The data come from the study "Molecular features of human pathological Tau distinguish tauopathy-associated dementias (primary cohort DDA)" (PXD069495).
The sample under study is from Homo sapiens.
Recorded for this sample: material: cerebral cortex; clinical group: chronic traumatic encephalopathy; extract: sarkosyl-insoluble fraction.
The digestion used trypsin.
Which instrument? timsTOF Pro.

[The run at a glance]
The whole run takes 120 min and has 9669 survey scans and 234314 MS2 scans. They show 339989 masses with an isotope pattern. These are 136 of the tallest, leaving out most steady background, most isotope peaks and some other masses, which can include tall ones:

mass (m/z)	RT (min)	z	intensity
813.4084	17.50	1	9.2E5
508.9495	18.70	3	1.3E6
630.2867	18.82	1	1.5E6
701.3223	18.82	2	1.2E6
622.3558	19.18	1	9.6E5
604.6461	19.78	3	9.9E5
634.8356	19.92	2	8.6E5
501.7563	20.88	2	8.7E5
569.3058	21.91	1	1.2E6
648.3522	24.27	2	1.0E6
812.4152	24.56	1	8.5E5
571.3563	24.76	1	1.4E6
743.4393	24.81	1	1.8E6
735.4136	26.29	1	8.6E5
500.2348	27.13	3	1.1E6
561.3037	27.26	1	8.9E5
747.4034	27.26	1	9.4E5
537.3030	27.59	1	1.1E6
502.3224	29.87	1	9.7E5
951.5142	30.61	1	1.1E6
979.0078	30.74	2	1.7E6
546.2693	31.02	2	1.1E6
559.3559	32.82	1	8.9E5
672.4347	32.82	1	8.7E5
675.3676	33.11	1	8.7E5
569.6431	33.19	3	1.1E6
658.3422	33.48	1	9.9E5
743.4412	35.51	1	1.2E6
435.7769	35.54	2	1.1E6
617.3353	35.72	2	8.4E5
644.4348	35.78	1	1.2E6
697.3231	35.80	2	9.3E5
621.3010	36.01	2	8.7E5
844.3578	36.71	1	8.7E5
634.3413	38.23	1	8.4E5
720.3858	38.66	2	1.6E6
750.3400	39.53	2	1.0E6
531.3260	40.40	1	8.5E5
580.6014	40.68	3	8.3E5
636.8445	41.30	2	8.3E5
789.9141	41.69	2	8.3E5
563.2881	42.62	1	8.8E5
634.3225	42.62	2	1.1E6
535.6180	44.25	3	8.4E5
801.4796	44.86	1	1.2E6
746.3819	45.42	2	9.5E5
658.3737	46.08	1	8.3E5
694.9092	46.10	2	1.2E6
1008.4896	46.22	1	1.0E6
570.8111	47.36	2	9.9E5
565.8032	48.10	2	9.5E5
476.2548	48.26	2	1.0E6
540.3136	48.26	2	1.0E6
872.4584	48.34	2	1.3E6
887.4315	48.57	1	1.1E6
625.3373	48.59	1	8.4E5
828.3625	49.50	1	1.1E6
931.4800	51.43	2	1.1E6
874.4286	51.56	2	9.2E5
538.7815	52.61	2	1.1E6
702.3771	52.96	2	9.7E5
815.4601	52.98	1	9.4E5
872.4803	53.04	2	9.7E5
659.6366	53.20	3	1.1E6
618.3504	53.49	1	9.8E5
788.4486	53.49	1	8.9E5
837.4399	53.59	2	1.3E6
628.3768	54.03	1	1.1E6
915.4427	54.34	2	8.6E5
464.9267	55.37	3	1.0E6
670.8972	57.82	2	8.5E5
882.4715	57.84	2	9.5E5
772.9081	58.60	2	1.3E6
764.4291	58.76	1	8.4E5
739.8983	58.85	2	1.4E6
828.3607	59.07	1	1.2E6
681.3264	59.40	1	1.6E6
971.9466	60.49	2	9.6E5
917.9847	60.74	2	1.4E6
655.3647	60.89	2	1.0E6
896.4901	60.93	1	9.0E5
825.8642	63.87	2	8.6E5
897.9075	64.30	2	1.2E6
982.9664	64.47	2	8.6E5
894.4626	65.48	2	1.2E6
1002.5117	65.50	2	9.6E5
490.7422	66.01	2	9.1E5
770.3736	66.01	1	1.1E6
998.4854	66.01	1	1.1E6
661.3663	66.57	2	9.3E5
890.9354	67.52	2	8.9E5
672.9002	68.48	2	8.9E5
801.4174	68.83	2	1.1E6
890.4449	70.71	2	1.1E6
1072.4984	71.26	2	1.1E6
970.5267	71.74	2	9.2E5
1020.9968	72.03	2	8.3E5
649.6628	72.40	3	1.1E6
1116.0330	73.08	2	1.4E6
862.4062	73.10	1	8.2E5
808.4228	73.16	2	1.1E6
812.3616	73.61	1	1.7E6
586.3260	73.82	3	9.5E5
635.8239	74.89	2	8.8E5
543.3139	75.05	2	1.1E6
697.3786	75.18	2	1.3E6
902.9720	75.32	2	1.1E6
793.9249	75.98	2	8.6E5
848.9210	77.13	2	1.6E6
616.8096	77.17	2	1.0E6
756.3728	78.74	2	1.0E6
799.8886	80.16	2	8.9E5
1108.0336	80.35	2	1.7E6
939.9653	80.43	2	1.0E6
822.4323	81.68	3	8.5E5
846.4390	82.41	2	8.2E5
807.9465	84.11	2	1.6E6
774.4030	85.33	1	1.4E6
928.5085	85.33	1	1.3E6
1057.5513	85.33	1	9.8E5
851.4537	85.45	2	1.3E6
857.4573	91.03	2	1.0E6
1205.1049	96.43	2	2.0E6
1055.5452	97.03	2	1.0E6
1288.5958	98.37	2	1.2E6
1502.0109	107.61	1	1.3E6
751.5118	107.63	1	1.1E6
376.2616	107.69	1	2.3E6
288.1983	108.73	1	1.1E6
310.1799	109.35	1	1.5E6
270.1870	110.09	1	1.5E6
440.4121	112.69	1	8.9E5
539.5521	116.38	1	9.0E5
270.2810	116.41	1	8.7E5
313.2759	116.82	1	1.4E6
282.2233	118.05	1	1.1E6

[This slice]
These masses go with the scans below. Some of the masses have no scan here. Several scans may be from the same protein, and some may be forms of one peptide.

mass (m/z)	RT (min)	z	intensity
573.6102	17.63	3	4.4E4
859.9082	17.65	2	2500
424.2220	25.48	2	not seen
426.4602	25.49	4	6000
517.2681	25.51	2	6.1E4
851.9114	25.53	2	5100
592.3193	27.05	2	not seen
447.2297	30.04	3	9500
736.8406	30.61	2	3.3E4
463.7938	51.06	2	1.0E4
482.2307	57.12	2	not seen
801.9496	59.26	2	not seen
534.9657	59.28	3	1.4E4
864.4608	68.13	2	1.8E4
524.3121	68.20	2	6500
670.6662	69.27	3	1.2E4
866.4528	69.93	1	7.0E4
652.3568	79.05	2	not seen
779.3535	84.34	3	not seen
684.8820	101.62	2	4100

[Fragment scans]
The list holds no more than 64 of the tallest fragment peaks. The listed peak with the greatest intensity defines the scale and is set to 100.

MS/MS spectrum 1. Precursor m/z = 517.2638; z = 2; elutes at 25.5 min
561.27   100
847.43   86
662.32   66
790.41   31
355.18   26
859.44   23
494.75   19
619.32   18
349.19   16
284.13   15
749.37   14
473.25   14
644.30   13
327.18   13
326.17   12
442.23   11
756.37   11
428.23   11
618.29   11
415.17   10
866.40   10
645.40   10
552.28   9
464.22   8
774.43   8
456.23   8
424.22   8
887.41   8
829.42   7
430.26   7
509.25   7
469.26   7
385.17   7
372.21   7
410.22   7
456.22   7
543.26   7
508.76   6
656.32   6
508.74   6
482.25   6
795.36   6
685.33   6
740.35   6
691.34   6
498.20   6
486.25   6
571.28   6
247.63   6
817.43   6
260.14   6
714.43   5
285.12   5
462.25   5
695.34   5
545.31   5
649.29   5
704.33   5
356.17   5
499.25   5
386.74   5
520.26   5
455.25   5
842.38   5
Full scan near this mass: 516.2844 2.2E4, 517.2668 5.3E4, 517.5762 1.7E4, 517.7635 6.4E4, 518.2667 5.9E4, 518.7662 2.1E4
Fragment matches:
349.19	y3
464.22	y4
561.27	y5
662.32	y6
790.41	y7
847.43	y8
424.22	y8 2+
372.21	b3
473.25	b4
685.33	b6
756.37	b7
887.41	b8
260.14	y2-H2O
543.26	y5-H2O
644.30	y6-H2O
829.42	y8-H2O
355.18	b3-NH3
455.25	b4-H2O
456.22	b4-NH3
508.74	prec-NH3 2+
284.13	int. PDA
385.17	int. TPDA
442.23	int. KTPD
509.25	prec-NH3 2+ 13C
Match: WGKTPDAMK [0.99]

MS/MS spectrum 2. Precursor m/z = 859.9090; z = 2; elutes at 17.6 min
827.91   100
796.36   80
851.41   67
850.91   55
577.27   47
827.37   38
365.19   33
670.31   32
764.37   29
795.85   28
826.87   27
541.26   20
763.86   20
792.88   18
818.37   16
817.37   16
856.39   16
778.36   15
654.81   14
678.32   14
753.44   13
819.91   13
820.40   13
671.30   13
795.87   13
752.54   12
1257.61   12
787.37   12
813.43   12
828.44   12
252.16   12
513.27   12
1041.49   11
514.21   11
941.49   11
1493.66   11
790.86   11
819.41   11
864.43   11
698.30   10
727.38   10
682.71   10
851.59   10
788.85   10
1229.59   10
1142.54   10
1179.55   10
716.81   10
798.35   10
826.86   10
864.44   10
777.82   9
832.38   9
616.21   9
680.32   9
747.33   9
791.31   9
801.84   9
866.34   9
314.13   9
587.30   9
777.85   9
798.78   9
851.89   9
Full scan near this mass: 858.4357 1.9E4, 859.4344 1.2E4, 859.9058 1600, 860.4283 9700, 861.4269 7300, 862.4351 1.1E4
Fragment matches:
365.19	y3
577.27	y5
678.32	y6
1493.66	y13
747.33	y13 2+
795.87	y14 2+
541.26	b5
670.31	b6
856.39	b7
1041.49	b9
1142.54	b10
1229.59	y11-CH4SO
777.85	b14-H2O 2+
513.27	a5
827.91	prec-CH4SO 2+
850.91	prec-H2O 2+
851.41	prec-NH3 2+
778.36	b14-H2O 2+ 13C
Match: KPAEDEWGKTPDAM(ox)K [0.99]

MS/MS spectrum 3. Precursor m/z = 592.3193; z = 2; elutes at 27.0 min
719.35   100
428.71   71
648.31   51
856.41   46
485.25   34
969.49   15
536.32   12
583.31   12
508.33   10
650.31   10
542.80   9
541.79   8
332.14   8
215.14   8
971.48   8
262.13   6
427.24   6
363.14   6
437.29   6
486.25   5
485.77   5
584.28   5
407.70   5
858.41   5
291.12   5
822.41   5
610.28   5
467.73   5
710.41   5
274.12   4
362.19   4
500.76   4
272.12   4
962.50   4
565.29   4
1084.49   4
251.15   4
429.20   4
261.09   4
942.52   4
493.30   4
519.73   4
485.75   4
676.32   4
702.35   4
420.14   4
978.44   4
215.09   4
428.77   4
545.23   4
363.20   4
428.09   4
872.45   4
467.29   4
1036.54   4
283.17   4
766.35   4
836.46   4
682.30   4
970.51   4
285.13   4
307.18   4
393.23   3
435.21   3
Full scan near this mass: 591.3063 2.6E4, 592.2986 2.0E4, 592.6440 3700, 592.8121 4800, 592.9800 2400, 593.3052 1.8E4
Fragment matches:
648.31	y5
719.35	y6
856.41	y7
428.71	y7 2+
969.49	y8
485.25	y8 2+
541.79	y9 2+
215.14	b2
536.32	b5
332.14	y2-NH3
508.33	a5
583.31	prec-H2O 2+
251.15	int. LH
393.23	int. LHAA
Match: TLLHAAEVC(pam)R [0.99]

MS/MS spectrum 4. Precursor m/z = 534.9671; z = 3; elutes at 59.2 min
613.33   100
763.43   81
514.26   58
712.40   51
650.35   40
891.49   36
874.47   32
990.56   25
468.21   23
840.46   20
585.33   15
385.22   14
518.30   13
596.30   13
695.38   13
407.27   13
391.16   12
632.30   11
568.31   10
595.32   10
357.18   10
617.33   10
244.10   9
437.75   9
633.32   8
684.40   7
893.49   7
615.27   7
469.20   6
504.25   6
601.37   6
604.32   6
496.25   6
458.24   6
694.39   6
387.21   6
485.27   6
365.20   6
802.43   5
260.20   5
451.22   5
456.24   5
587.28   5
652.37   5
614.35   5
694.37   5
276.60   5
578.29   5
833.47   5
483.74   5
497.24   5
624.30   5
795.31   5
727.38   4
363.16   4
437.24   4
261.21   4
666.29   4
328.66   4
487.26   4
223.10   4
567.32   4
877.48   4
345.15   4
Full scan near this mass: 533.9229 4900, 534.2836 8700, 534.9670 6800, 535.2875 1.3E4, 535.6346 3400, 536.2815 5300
Fragment matches:
260.20	y2
407.27	y3
650.35	y5
763.43	y6
891.49	y7
990.56	y8
385.22	b3
514.26	b4
613.33	b5
712.40	b6
840.46	b7
518.30	y4-NH3
633.32	y5-NH3
874.47	y7-NH3
437.24	y7-H2O 2+
496.25	b4-H2O
497.24	b4-NH3
595.32	b5-H2O
596.30	b5-NH3
694.39	b6-H2O
695.38	b6-NH3
585.33	a5
244.10	int. DQ
357.18	int. QEV
391.16	int. DQF
456.24	int. QEVV
504.25	int. IDQF
Match: KQQEVVQIDQFLK [0.99]

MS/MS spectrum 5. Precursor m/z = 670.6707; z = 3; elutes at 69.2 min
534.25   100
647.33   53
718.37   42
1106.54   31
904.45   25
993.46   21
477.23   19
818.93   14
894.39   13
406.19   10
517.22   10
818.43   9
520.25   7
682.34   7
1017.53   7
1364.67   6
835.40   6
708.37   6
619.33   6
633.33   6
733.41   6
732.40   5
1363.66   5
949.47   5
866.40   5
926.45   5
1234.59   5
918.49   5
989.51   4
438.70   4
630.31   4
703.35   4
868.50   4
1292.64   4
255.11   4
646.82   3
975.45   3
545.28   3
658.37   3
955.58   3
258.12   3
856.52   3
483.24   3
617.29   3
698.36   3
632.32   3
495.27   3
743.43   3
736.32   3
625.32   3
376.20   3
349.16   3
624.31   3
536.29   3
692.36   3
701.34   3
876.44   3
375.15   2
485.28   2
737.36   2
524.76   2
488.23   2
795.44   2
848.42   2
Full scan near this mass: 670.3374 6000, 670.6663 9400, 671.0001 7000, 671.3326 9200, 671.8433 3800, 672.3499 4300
Fragment matches:
349.16	y2
406.19	y3
477.23	y4
534.25	y5
647.33	y6
718.37	y7
904.45	y8
1017.53	y9
818.43	y15 2+
926.45	y17 2+
375.15	b4
894.39	b9
993.46	b10
1106.54	b11
1292.64	b12
646.82	b12 2+
1363.66	b13
682.34	b13 2+
517.22	y5-NH3
630.31	y6-NH3
701.34	y7-NH3
1364.67	y12-H2O
438.70	b9-H2O 2+
975.45	b10-H2O
488.23	b10-H2O 2+
866.40	a9
258.12	int. WA
520.25	int. PVGHE
818.93	y15 2+ 13C
Match: SATDPVGHEVIWALGAGC(pam)R [0.99]

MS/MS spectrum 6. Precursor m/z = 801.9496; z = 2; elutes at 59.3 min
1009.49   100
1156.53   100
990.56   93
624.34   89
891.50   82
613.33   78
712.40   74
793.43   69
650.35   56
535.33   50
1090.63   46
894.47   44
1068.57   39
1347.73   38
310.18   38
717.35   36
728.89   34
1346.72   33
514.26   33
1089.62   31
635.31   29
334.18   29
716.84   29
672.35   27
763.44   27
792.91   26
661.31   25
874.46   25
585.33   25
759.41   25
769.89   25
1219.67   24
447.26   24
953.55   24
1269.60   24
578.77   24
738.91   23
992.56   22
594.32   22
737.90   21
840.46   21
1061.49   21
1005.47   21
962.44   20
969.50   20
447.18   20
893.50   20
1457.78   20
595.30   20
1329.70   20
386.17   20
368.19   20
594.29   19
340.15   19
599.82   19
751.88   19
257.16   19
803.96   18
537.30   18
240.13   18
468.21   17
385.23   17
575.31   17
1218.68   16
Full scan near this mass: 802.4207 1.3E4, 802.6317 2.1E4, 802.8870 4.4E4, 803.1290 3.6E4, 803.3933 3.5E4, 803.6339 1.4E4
Same neutral mass as scan 4, at another charge and at about the same time. Recurring here: that scan's b4, b5, b6, b7, y5, y6, y7 and y8.
Fragment matches:
535.33	y4
650.35	y5
763.44	y6
891.50	y7
990.56	y8
1089.62	y9
1218.68	y10
1346.72	y11
737.90	y12 2+
257.16	b2
514.26	b4
613.33	b5
712.40	b6
840.46	b7
953.55	b8
1068.57	b9
672.35	b11 2+
728.89	b12 2+
874.46	y7-NH3
1329.70	y11-NH3
1457.78	y12-NH3
240.13	b2-NH3
368.19	b3-NH3
585.33	a5
793.43	prec-NH3 2+
1347.73	y11 13C
Match: KQQEVVQIDQFLK [0.99]

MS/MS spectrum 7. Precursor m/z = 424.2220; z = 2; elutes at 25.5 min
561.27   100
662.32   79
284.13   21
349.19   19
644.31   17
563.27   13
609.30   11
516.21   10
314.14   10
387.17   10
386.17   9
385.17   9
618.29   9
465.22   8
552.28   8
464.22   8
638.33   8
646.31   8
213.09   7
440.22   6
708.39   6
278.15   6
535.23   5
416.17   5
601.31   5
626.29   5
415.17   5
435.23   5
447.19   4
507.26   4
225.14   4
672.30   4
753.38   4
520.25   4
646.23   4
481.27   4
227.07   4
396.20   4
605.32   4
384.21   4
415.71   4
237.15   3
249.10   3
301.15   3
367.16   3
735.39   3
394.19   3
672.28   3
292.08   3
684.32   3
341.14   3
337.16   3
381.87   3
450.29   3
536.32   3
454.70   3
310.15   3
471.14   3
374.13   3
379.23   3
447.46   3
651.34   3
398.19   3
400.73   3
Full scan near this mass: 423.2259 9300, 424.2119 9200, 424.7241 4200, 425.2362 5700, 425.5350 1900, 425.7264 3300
Relative to scan 1, the neutral mass is about 186.08 Da lighter. Recurring here: that scan's y3, y4, y5 and y6.
Fragment matches:
278.15	y2
349.19	y3
464.22	y4
561.27	y5
662.32	y6
447.19	y4-NH3
644.31	y6-H2O
552.28	b6-H2O
415.71	prec-NH3 2+
213.09	int. PD
284.13	int. PDA
314.14	int. TPD
385.17	int. TPDA
Match: GKTPDAMK [0.99]

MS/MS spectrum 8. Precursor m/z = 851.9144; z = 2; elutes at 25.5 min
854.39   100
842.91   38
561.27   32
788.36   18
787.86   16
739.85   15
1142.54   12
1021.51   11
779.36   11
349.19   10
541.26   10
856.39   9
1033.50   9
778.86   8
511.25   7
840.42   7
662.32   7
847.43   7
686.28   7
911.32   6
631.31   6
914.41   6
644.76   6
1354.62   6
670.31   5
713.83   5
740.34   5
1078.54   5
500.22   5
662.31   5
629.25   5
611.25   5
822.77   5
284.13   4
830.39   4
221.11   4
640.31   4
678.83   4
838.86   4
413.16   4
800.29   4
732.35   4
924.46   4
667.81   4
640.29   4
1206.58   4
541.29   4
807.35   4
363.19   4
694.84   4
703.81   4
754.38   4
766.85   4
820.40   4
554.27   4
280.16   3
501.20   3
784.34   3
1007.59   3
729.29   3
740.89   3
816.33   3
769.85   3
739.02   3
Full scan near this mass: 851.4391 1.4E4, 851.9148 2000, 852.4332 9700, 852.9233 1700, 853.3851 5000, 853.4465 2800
Compared with scan 2, the neutral mass is about 15.99 Da lighter. The peaks in common include that scan's b5, b6, b7 and b10. Moved by the same mass, divided by the ion's charge: scan 2's y3 to 349.19, y5 to 561.27, y6 to 662.32, y14 2+ to 787.86.
Fragment matches:
349.19	y3
561.27	y5
662.32	y6
847.43	y8
1033.50	y9
703.81	y12 2+
787.86	y14 2+
541.26	b5
670.31	b6
856.39	b7
1142.54	b10
1354.62	b12
778.86	b14 2+
779.36	y14-NH3 2+
280.16	b3-NH3
769.85	b14-H2O 2+
842.91	prec-H2O 2+
788.36	y14 2+ 13C
Match: KPAEDEWGKTPDAMK [0.99]

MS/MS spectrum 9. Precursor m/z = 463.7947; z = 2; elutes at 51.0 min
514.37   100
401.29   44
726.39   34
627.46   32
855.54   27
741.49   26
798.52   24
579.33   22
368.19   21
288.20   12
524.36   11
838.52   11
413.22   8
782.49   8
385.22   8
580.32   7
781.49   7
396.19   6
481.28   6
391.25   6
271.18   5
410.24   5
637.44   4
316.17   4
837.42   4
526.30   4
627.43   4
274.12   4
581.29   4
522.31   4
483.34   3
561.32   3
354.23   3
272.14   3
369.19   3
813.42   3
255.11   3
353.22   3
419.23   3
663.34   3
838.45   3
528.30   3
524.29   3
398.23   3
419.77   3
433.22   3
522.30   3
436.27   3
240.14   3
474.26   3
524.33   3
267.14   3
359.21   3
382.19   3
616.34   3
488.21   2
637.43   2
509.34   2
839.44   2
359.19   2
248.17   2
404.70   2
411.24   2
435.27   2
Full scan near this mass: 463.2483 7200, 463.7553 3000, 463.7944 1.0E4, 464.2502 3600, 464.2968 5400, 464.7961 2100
Fragment matches:
288.20	y2
401.29	y3
514.37	y4
627.46	y5
741.49	y6
798.52	y7
855.54	y8
413.22	b5
526.30	b6
271.18	y2-NH3
781.49	y7-NH3
391.25	y7-NH3 2+
838.52	y8-NH3
396.19	b5-NH3
385.22	a5
Match: AGGNLLILR [0.99]

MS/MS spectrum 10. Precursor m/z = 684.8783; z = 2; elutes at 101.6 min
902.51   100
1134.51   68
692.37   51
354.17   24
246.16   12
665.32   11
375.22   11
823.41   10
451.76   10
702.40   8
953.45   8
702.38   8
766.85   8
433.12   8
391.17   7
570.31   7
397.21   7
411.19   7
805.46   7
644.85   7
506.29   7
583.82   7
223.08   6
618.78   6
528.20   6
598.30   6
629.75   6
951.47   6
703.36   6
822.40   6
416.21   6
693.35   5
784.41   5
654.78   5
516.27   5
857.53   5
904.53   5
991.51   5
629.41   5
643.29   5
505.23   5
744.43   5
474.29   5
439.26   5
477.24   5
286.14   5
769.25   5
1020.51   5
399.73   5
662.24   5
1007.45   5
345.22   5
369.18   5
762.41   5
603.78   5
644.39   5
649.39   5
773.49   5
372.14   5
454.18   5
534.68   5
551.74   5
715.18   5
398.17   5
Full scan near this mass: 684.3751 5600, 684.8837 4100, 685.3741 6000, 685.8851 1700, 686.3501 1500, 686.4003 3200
Fragment matches:
246.16	y2
692.37	y6
805.46	y7
902.51	y8
451.76	y8 2+
354.17	b3
397.21	int. PLGE
Match: (pyro)-EIEIPLGELFAR [0.35]

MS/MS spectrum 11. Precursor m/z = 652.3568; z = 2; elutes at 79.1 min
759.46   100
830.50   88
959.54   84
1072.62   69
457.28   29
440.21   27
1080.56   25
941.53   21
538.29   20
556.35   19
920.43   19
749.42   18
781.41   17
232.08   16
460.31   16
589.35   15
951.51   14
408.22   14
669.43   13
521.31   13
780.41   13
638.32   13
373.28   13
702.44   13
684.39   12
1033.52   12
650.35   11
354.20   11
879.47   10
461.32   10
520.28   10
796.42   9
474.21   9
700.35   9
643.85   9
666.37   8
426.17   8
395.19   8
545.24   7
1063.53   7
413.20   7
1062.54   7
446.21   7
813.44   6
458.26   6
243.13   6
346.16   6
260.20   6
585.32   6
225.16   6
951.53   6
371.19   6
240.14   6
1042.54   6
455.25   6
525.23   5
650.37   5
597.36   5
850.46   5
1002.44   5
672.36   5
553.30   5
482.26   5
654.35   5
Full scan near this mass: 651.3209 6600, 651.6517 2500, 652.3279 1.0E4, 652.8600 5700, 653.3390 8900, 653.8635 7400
Fragment matches:
260.20	y2
373.28	y3
460.31	y4
589.35	y5
702.44	y6
759.46	y7
830.50	y8
959.54	y9
1072.62	y10
232.08	b2
474.21	b4
545.24	b5
941.53	y9-H2O
446.21	a4
243.13	int. LE
371.19	int. LEAG
Match: GC(pam)LEAGLESLLK [0.99]

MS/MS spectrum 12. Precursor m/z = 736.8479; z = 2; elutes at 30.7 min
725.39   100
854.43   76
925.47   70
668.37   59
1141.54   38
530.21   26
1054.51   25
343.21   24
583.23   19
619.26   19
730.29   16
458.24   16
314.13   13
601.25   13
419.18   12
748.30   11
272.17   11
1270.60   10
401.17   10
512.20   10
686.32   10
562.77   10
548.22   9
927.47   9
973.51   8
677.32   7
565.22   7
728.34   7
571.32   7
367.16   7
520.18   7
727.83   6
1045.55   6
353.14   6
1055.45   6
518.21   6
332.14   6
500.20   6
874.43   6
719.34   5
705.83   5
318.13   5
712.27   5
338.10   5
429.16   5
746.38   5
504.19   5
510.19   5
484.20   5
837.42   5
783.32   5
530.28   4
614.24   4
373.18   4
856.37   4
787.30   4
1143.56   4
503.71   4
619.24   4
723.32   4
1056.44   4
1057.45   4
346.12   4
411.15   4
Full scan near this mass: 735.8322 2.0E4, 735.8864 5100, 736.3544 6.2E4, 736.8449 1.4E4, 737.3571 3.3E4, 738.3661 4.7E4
Fragment matches:
272.17	y2
343.21	y3
458.24	y4
571.32	y5
668.37	y6
725.39	y7
854.43	y8
925.47	y9
1054.51	y10
1141.54	y11
1270.60	y12
686.32	y13 2+
332.14	b3
419.18	b4
548.22	b5
619.26	b6
748.30	b7
837.42	y8-NH3
562.77	y11-NH3 2+
677.32	y13-H2O 2+
314.13	b3-H2O
401.17	b4-H2O
530.21	b5-H2O
601.25	b6-H2O
730.29	b7-H2O
727.83	prec-H2O 2+
318.13	int. TES
346.12	int. ESE
Match: TTESEAEGPLDAPR [0.99]

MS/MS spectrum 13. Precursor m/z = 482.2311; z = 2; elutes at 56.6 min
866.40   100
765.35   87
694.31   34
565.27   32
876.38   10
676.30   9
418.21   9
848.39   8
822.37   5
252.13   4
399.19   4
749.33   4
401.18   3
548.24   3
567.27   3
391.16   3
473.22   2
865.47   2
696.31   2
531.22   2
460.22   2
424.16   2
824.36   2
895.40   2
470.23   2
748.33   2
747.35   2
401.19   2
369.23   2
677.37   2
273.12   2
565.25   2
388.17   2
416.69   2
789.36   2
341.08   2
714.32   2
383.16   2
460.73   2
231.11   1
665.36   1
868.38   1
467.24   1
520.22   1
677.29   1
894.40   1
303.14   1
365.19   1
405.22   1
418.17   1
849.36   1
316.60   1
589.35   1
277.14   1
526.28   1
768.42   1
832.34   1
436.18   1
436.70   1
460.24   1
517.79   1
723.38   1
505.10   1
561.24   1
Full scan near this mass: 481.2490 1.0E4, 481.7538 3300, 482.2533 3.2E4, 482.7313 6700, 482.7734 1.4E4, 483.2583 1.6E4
Fragment matches: -
Match: unidentified

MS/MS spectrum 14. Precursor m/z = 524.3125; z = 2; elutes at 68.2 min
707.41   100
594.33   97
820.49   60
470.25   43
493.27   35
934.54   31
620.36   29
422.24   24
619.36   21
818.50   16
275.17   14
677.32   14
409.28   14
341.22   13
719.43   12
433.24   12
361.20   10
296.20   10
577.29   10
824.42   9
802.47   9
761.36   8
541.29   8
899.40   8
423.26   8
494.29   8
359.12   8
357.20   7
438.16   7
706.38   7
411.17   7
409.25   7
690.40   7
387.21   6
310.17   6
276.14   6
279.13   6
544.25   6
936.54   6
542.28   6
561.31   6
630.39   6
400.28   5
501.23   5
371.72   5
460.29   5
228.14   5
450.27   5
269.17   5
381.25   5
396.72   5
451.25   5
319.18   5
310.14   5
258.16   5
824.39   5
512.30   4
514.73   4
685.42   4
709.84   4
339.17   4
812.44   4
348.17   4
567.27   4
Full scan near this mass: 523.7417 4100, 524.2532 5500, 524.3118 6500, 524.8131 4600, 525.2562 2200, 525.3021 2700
Fragment matches:
275.17	y2
422.24	y3
493.27	y4
594.33	y5
707.41	y6
820.49	y7
934.54	y8
228.14	b2
341.22	b3
577.29	y5-NH3
802.47	y7-H2O
276.14	int. FQ
433.24	int. LTAF
Match: LNILTAFQK [0.99]

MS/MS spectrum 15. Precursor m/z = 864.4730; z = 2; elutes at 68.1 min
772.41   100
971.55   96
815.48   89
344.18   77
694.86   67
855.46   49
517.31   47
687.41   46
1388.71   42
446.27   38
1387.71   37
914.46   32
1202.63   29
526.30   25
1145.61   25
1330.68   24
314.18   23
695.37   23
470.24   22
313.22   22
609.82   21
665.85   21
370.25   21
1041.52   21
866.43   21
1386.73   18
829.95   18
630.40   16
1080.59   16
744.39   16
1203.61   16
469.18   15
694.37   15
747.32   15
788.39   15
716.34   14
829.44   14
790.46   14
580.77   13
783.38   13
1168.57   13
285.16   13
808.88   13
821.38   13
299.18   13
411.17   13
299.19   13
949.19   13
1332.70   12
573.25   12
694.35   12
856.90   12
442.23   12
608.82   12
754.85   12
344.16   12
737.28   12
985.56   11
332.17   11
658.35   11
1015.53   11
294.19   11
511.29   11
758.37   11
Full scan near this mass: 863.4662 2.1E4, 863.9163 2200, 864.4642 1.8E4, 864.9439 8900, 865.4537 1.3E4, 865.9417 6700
Fragment matches:
446.27	y4
517.31	y5
630.40	y6
687.41	y7
815.48	y8
971.55	y10
1145.61	y11
1202.63	y12
1330.68	y14
665.85	y14 2+
1387.71	y15
694.37	y15 2+
772.41	y17 2+
526.30	b7
1041.52	b12
855.46	prec-H2O 2+
285.16	int. GVQ
1388.71	y15 13C
Match: ALGVGGAGC(pam)GVQGLASLAR [0.99]

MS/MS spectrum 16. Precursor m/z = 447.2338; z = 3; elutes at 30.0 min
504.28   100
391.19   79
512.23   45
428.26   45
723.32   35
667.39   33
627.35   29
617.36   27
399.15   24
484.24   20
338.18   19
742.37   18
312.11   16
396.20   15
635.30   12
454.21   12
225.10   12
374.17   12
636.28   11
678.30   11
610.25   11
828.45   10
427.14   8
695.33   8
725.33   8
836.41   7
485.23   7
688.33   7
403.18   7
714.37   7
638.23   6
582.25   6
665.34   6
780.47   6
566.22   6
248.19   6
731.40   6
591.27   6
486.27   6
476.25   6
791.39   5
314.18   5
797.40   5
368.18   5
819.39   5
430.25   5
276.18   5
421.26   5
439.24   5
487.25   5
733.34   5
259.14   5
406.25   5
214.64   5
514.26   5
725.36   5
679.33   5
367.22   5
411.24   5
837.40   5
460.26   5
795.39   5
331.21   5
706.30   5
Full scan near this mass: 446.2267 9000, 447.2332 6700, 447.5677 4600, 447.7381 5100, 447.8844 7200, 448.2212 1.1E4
Fragment matches:
391.19	y3
504.28	y4
617.36	y5
731.40	y6
828.45	y7
338.18	b3
512.23	b4
723.32	b6
836.41	b7
486.27	y4-H2O
487.25	y4-NH3
714.37	y6-NH3
591.27	b5-H2O
706.30	b6-NH3
819.39	b7-NH3
484.24	a4
695.33	a6
225.10	int. SH
312.11	int. HC(pam)
399.15	int. SHC(pam)
Match: ISHC(pam)PNILTDR [0.99]

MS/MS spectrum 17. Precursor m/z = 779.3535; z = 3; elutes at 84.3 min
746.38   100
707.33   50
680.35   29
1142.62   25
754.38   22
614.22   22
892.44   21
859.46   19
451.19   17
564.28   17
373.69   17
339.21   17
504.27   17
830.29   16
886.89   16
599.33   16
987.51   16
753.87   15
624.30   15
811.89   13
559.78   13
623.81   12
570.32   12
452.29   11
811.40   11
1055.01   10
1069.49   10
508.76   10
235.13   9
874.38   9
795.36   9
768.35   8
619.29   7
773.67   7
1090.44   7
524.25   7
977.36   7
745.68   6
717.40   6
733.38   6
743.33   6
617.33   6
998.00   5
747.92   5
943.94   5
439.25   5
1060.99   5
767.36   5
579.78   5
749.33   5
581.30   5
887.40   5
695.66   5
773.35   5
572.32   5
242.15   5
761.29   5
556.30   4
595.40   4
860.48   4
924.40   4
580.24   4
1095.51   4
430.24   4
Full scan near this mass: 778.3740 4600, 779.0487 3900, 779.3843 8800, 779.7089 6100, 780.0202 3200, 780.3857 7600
Fragment matches:
504.27	y4
619.29	y5
508.76	y8 2+
623.81	y10 2+
680.35	y11 2+
753.87	y12 2+
811.40	y13 2+
886.89	y14 2+
707.33	y17 3+
451.19	b4
564.28	b5
830.29	b7
977.36	b8
1090.44	b9
773.35	prec-H2O 3+
773.67	prec-NH3 3+
614.22	int. PHLC(triox)D
761.29	int. PHLC(triox)DF
624.30	y10 2+ 13C
754.38	y12 2+ 13C
Match: TDPHLC(triox)DFLETHFLDEEVK [0.90]

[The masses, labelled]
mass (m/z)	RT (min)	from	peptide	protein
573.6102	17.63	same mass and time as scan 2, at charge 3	KPAEDEWGKTPDAM(ox)K	FTL
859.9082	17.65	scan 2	KPAEDEWGKTPDAM(ox)K	FTL
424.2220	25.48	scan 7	GKTPDAMK	FTL
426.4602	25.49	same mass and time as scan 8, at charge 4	KPAEDEWGKTPDAMK	FTL
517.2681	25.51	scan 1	WGKTPDAMK	FTL
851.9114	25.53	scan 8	KPAEDEWGKTPDAMK	FTL
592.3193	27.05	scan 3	TLLHAAEVC(pam)R	FBXO41
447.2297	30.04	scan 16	ISHC(pam)PNILTDR	FBXO41
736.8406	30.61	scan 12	TTESEAEGPLDAPR	FBXO41
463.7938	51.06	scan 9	AGGNLLILR	FBXO41
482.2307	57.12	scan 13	not assigned	-
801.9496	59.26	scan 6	KQQEVVQIDQFLK	FBXO41
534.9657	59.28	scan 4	KQQEVVQIDQFLK	FBXO41
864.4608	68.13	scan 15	ALGVGGAGC(pam)GVQGLASLAR	FBXO41
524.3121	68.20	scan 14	LNILTAFQK	ERP29
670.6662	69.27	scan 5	SATDPVGHEVIWALGAGC(pam)R	FBXO41
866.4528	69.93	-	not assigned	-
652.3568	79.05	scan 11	GC(pam)LEAGLESLLK	FBXO41
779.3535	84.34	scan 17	TDPHLC(triox)DFLETHFLDEEVK	FTL
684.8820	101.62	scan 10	(pyro)-EIEIPLGELFAR (only a guess)	FBXO41, if the peptide is right

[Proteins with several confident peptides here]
- Scans 1, 2, 7, 8 and 17: 4 peptides of Ferritin light chain (FTL, P02792). These scans cover residues 84-98 and 122-140 of its 175 residues.
- Scans 3, 4, 5, 6, 9, 11, 12, 15 and 16: 8 peptides of F-box only protein 41 (FBXO41, Q8TF61). These scans cover residues 300-312, 493-506, 568-577, 642-653, 655-674, 693-711 and 747-765 of its 875 residues. Scan 10 may belong here too.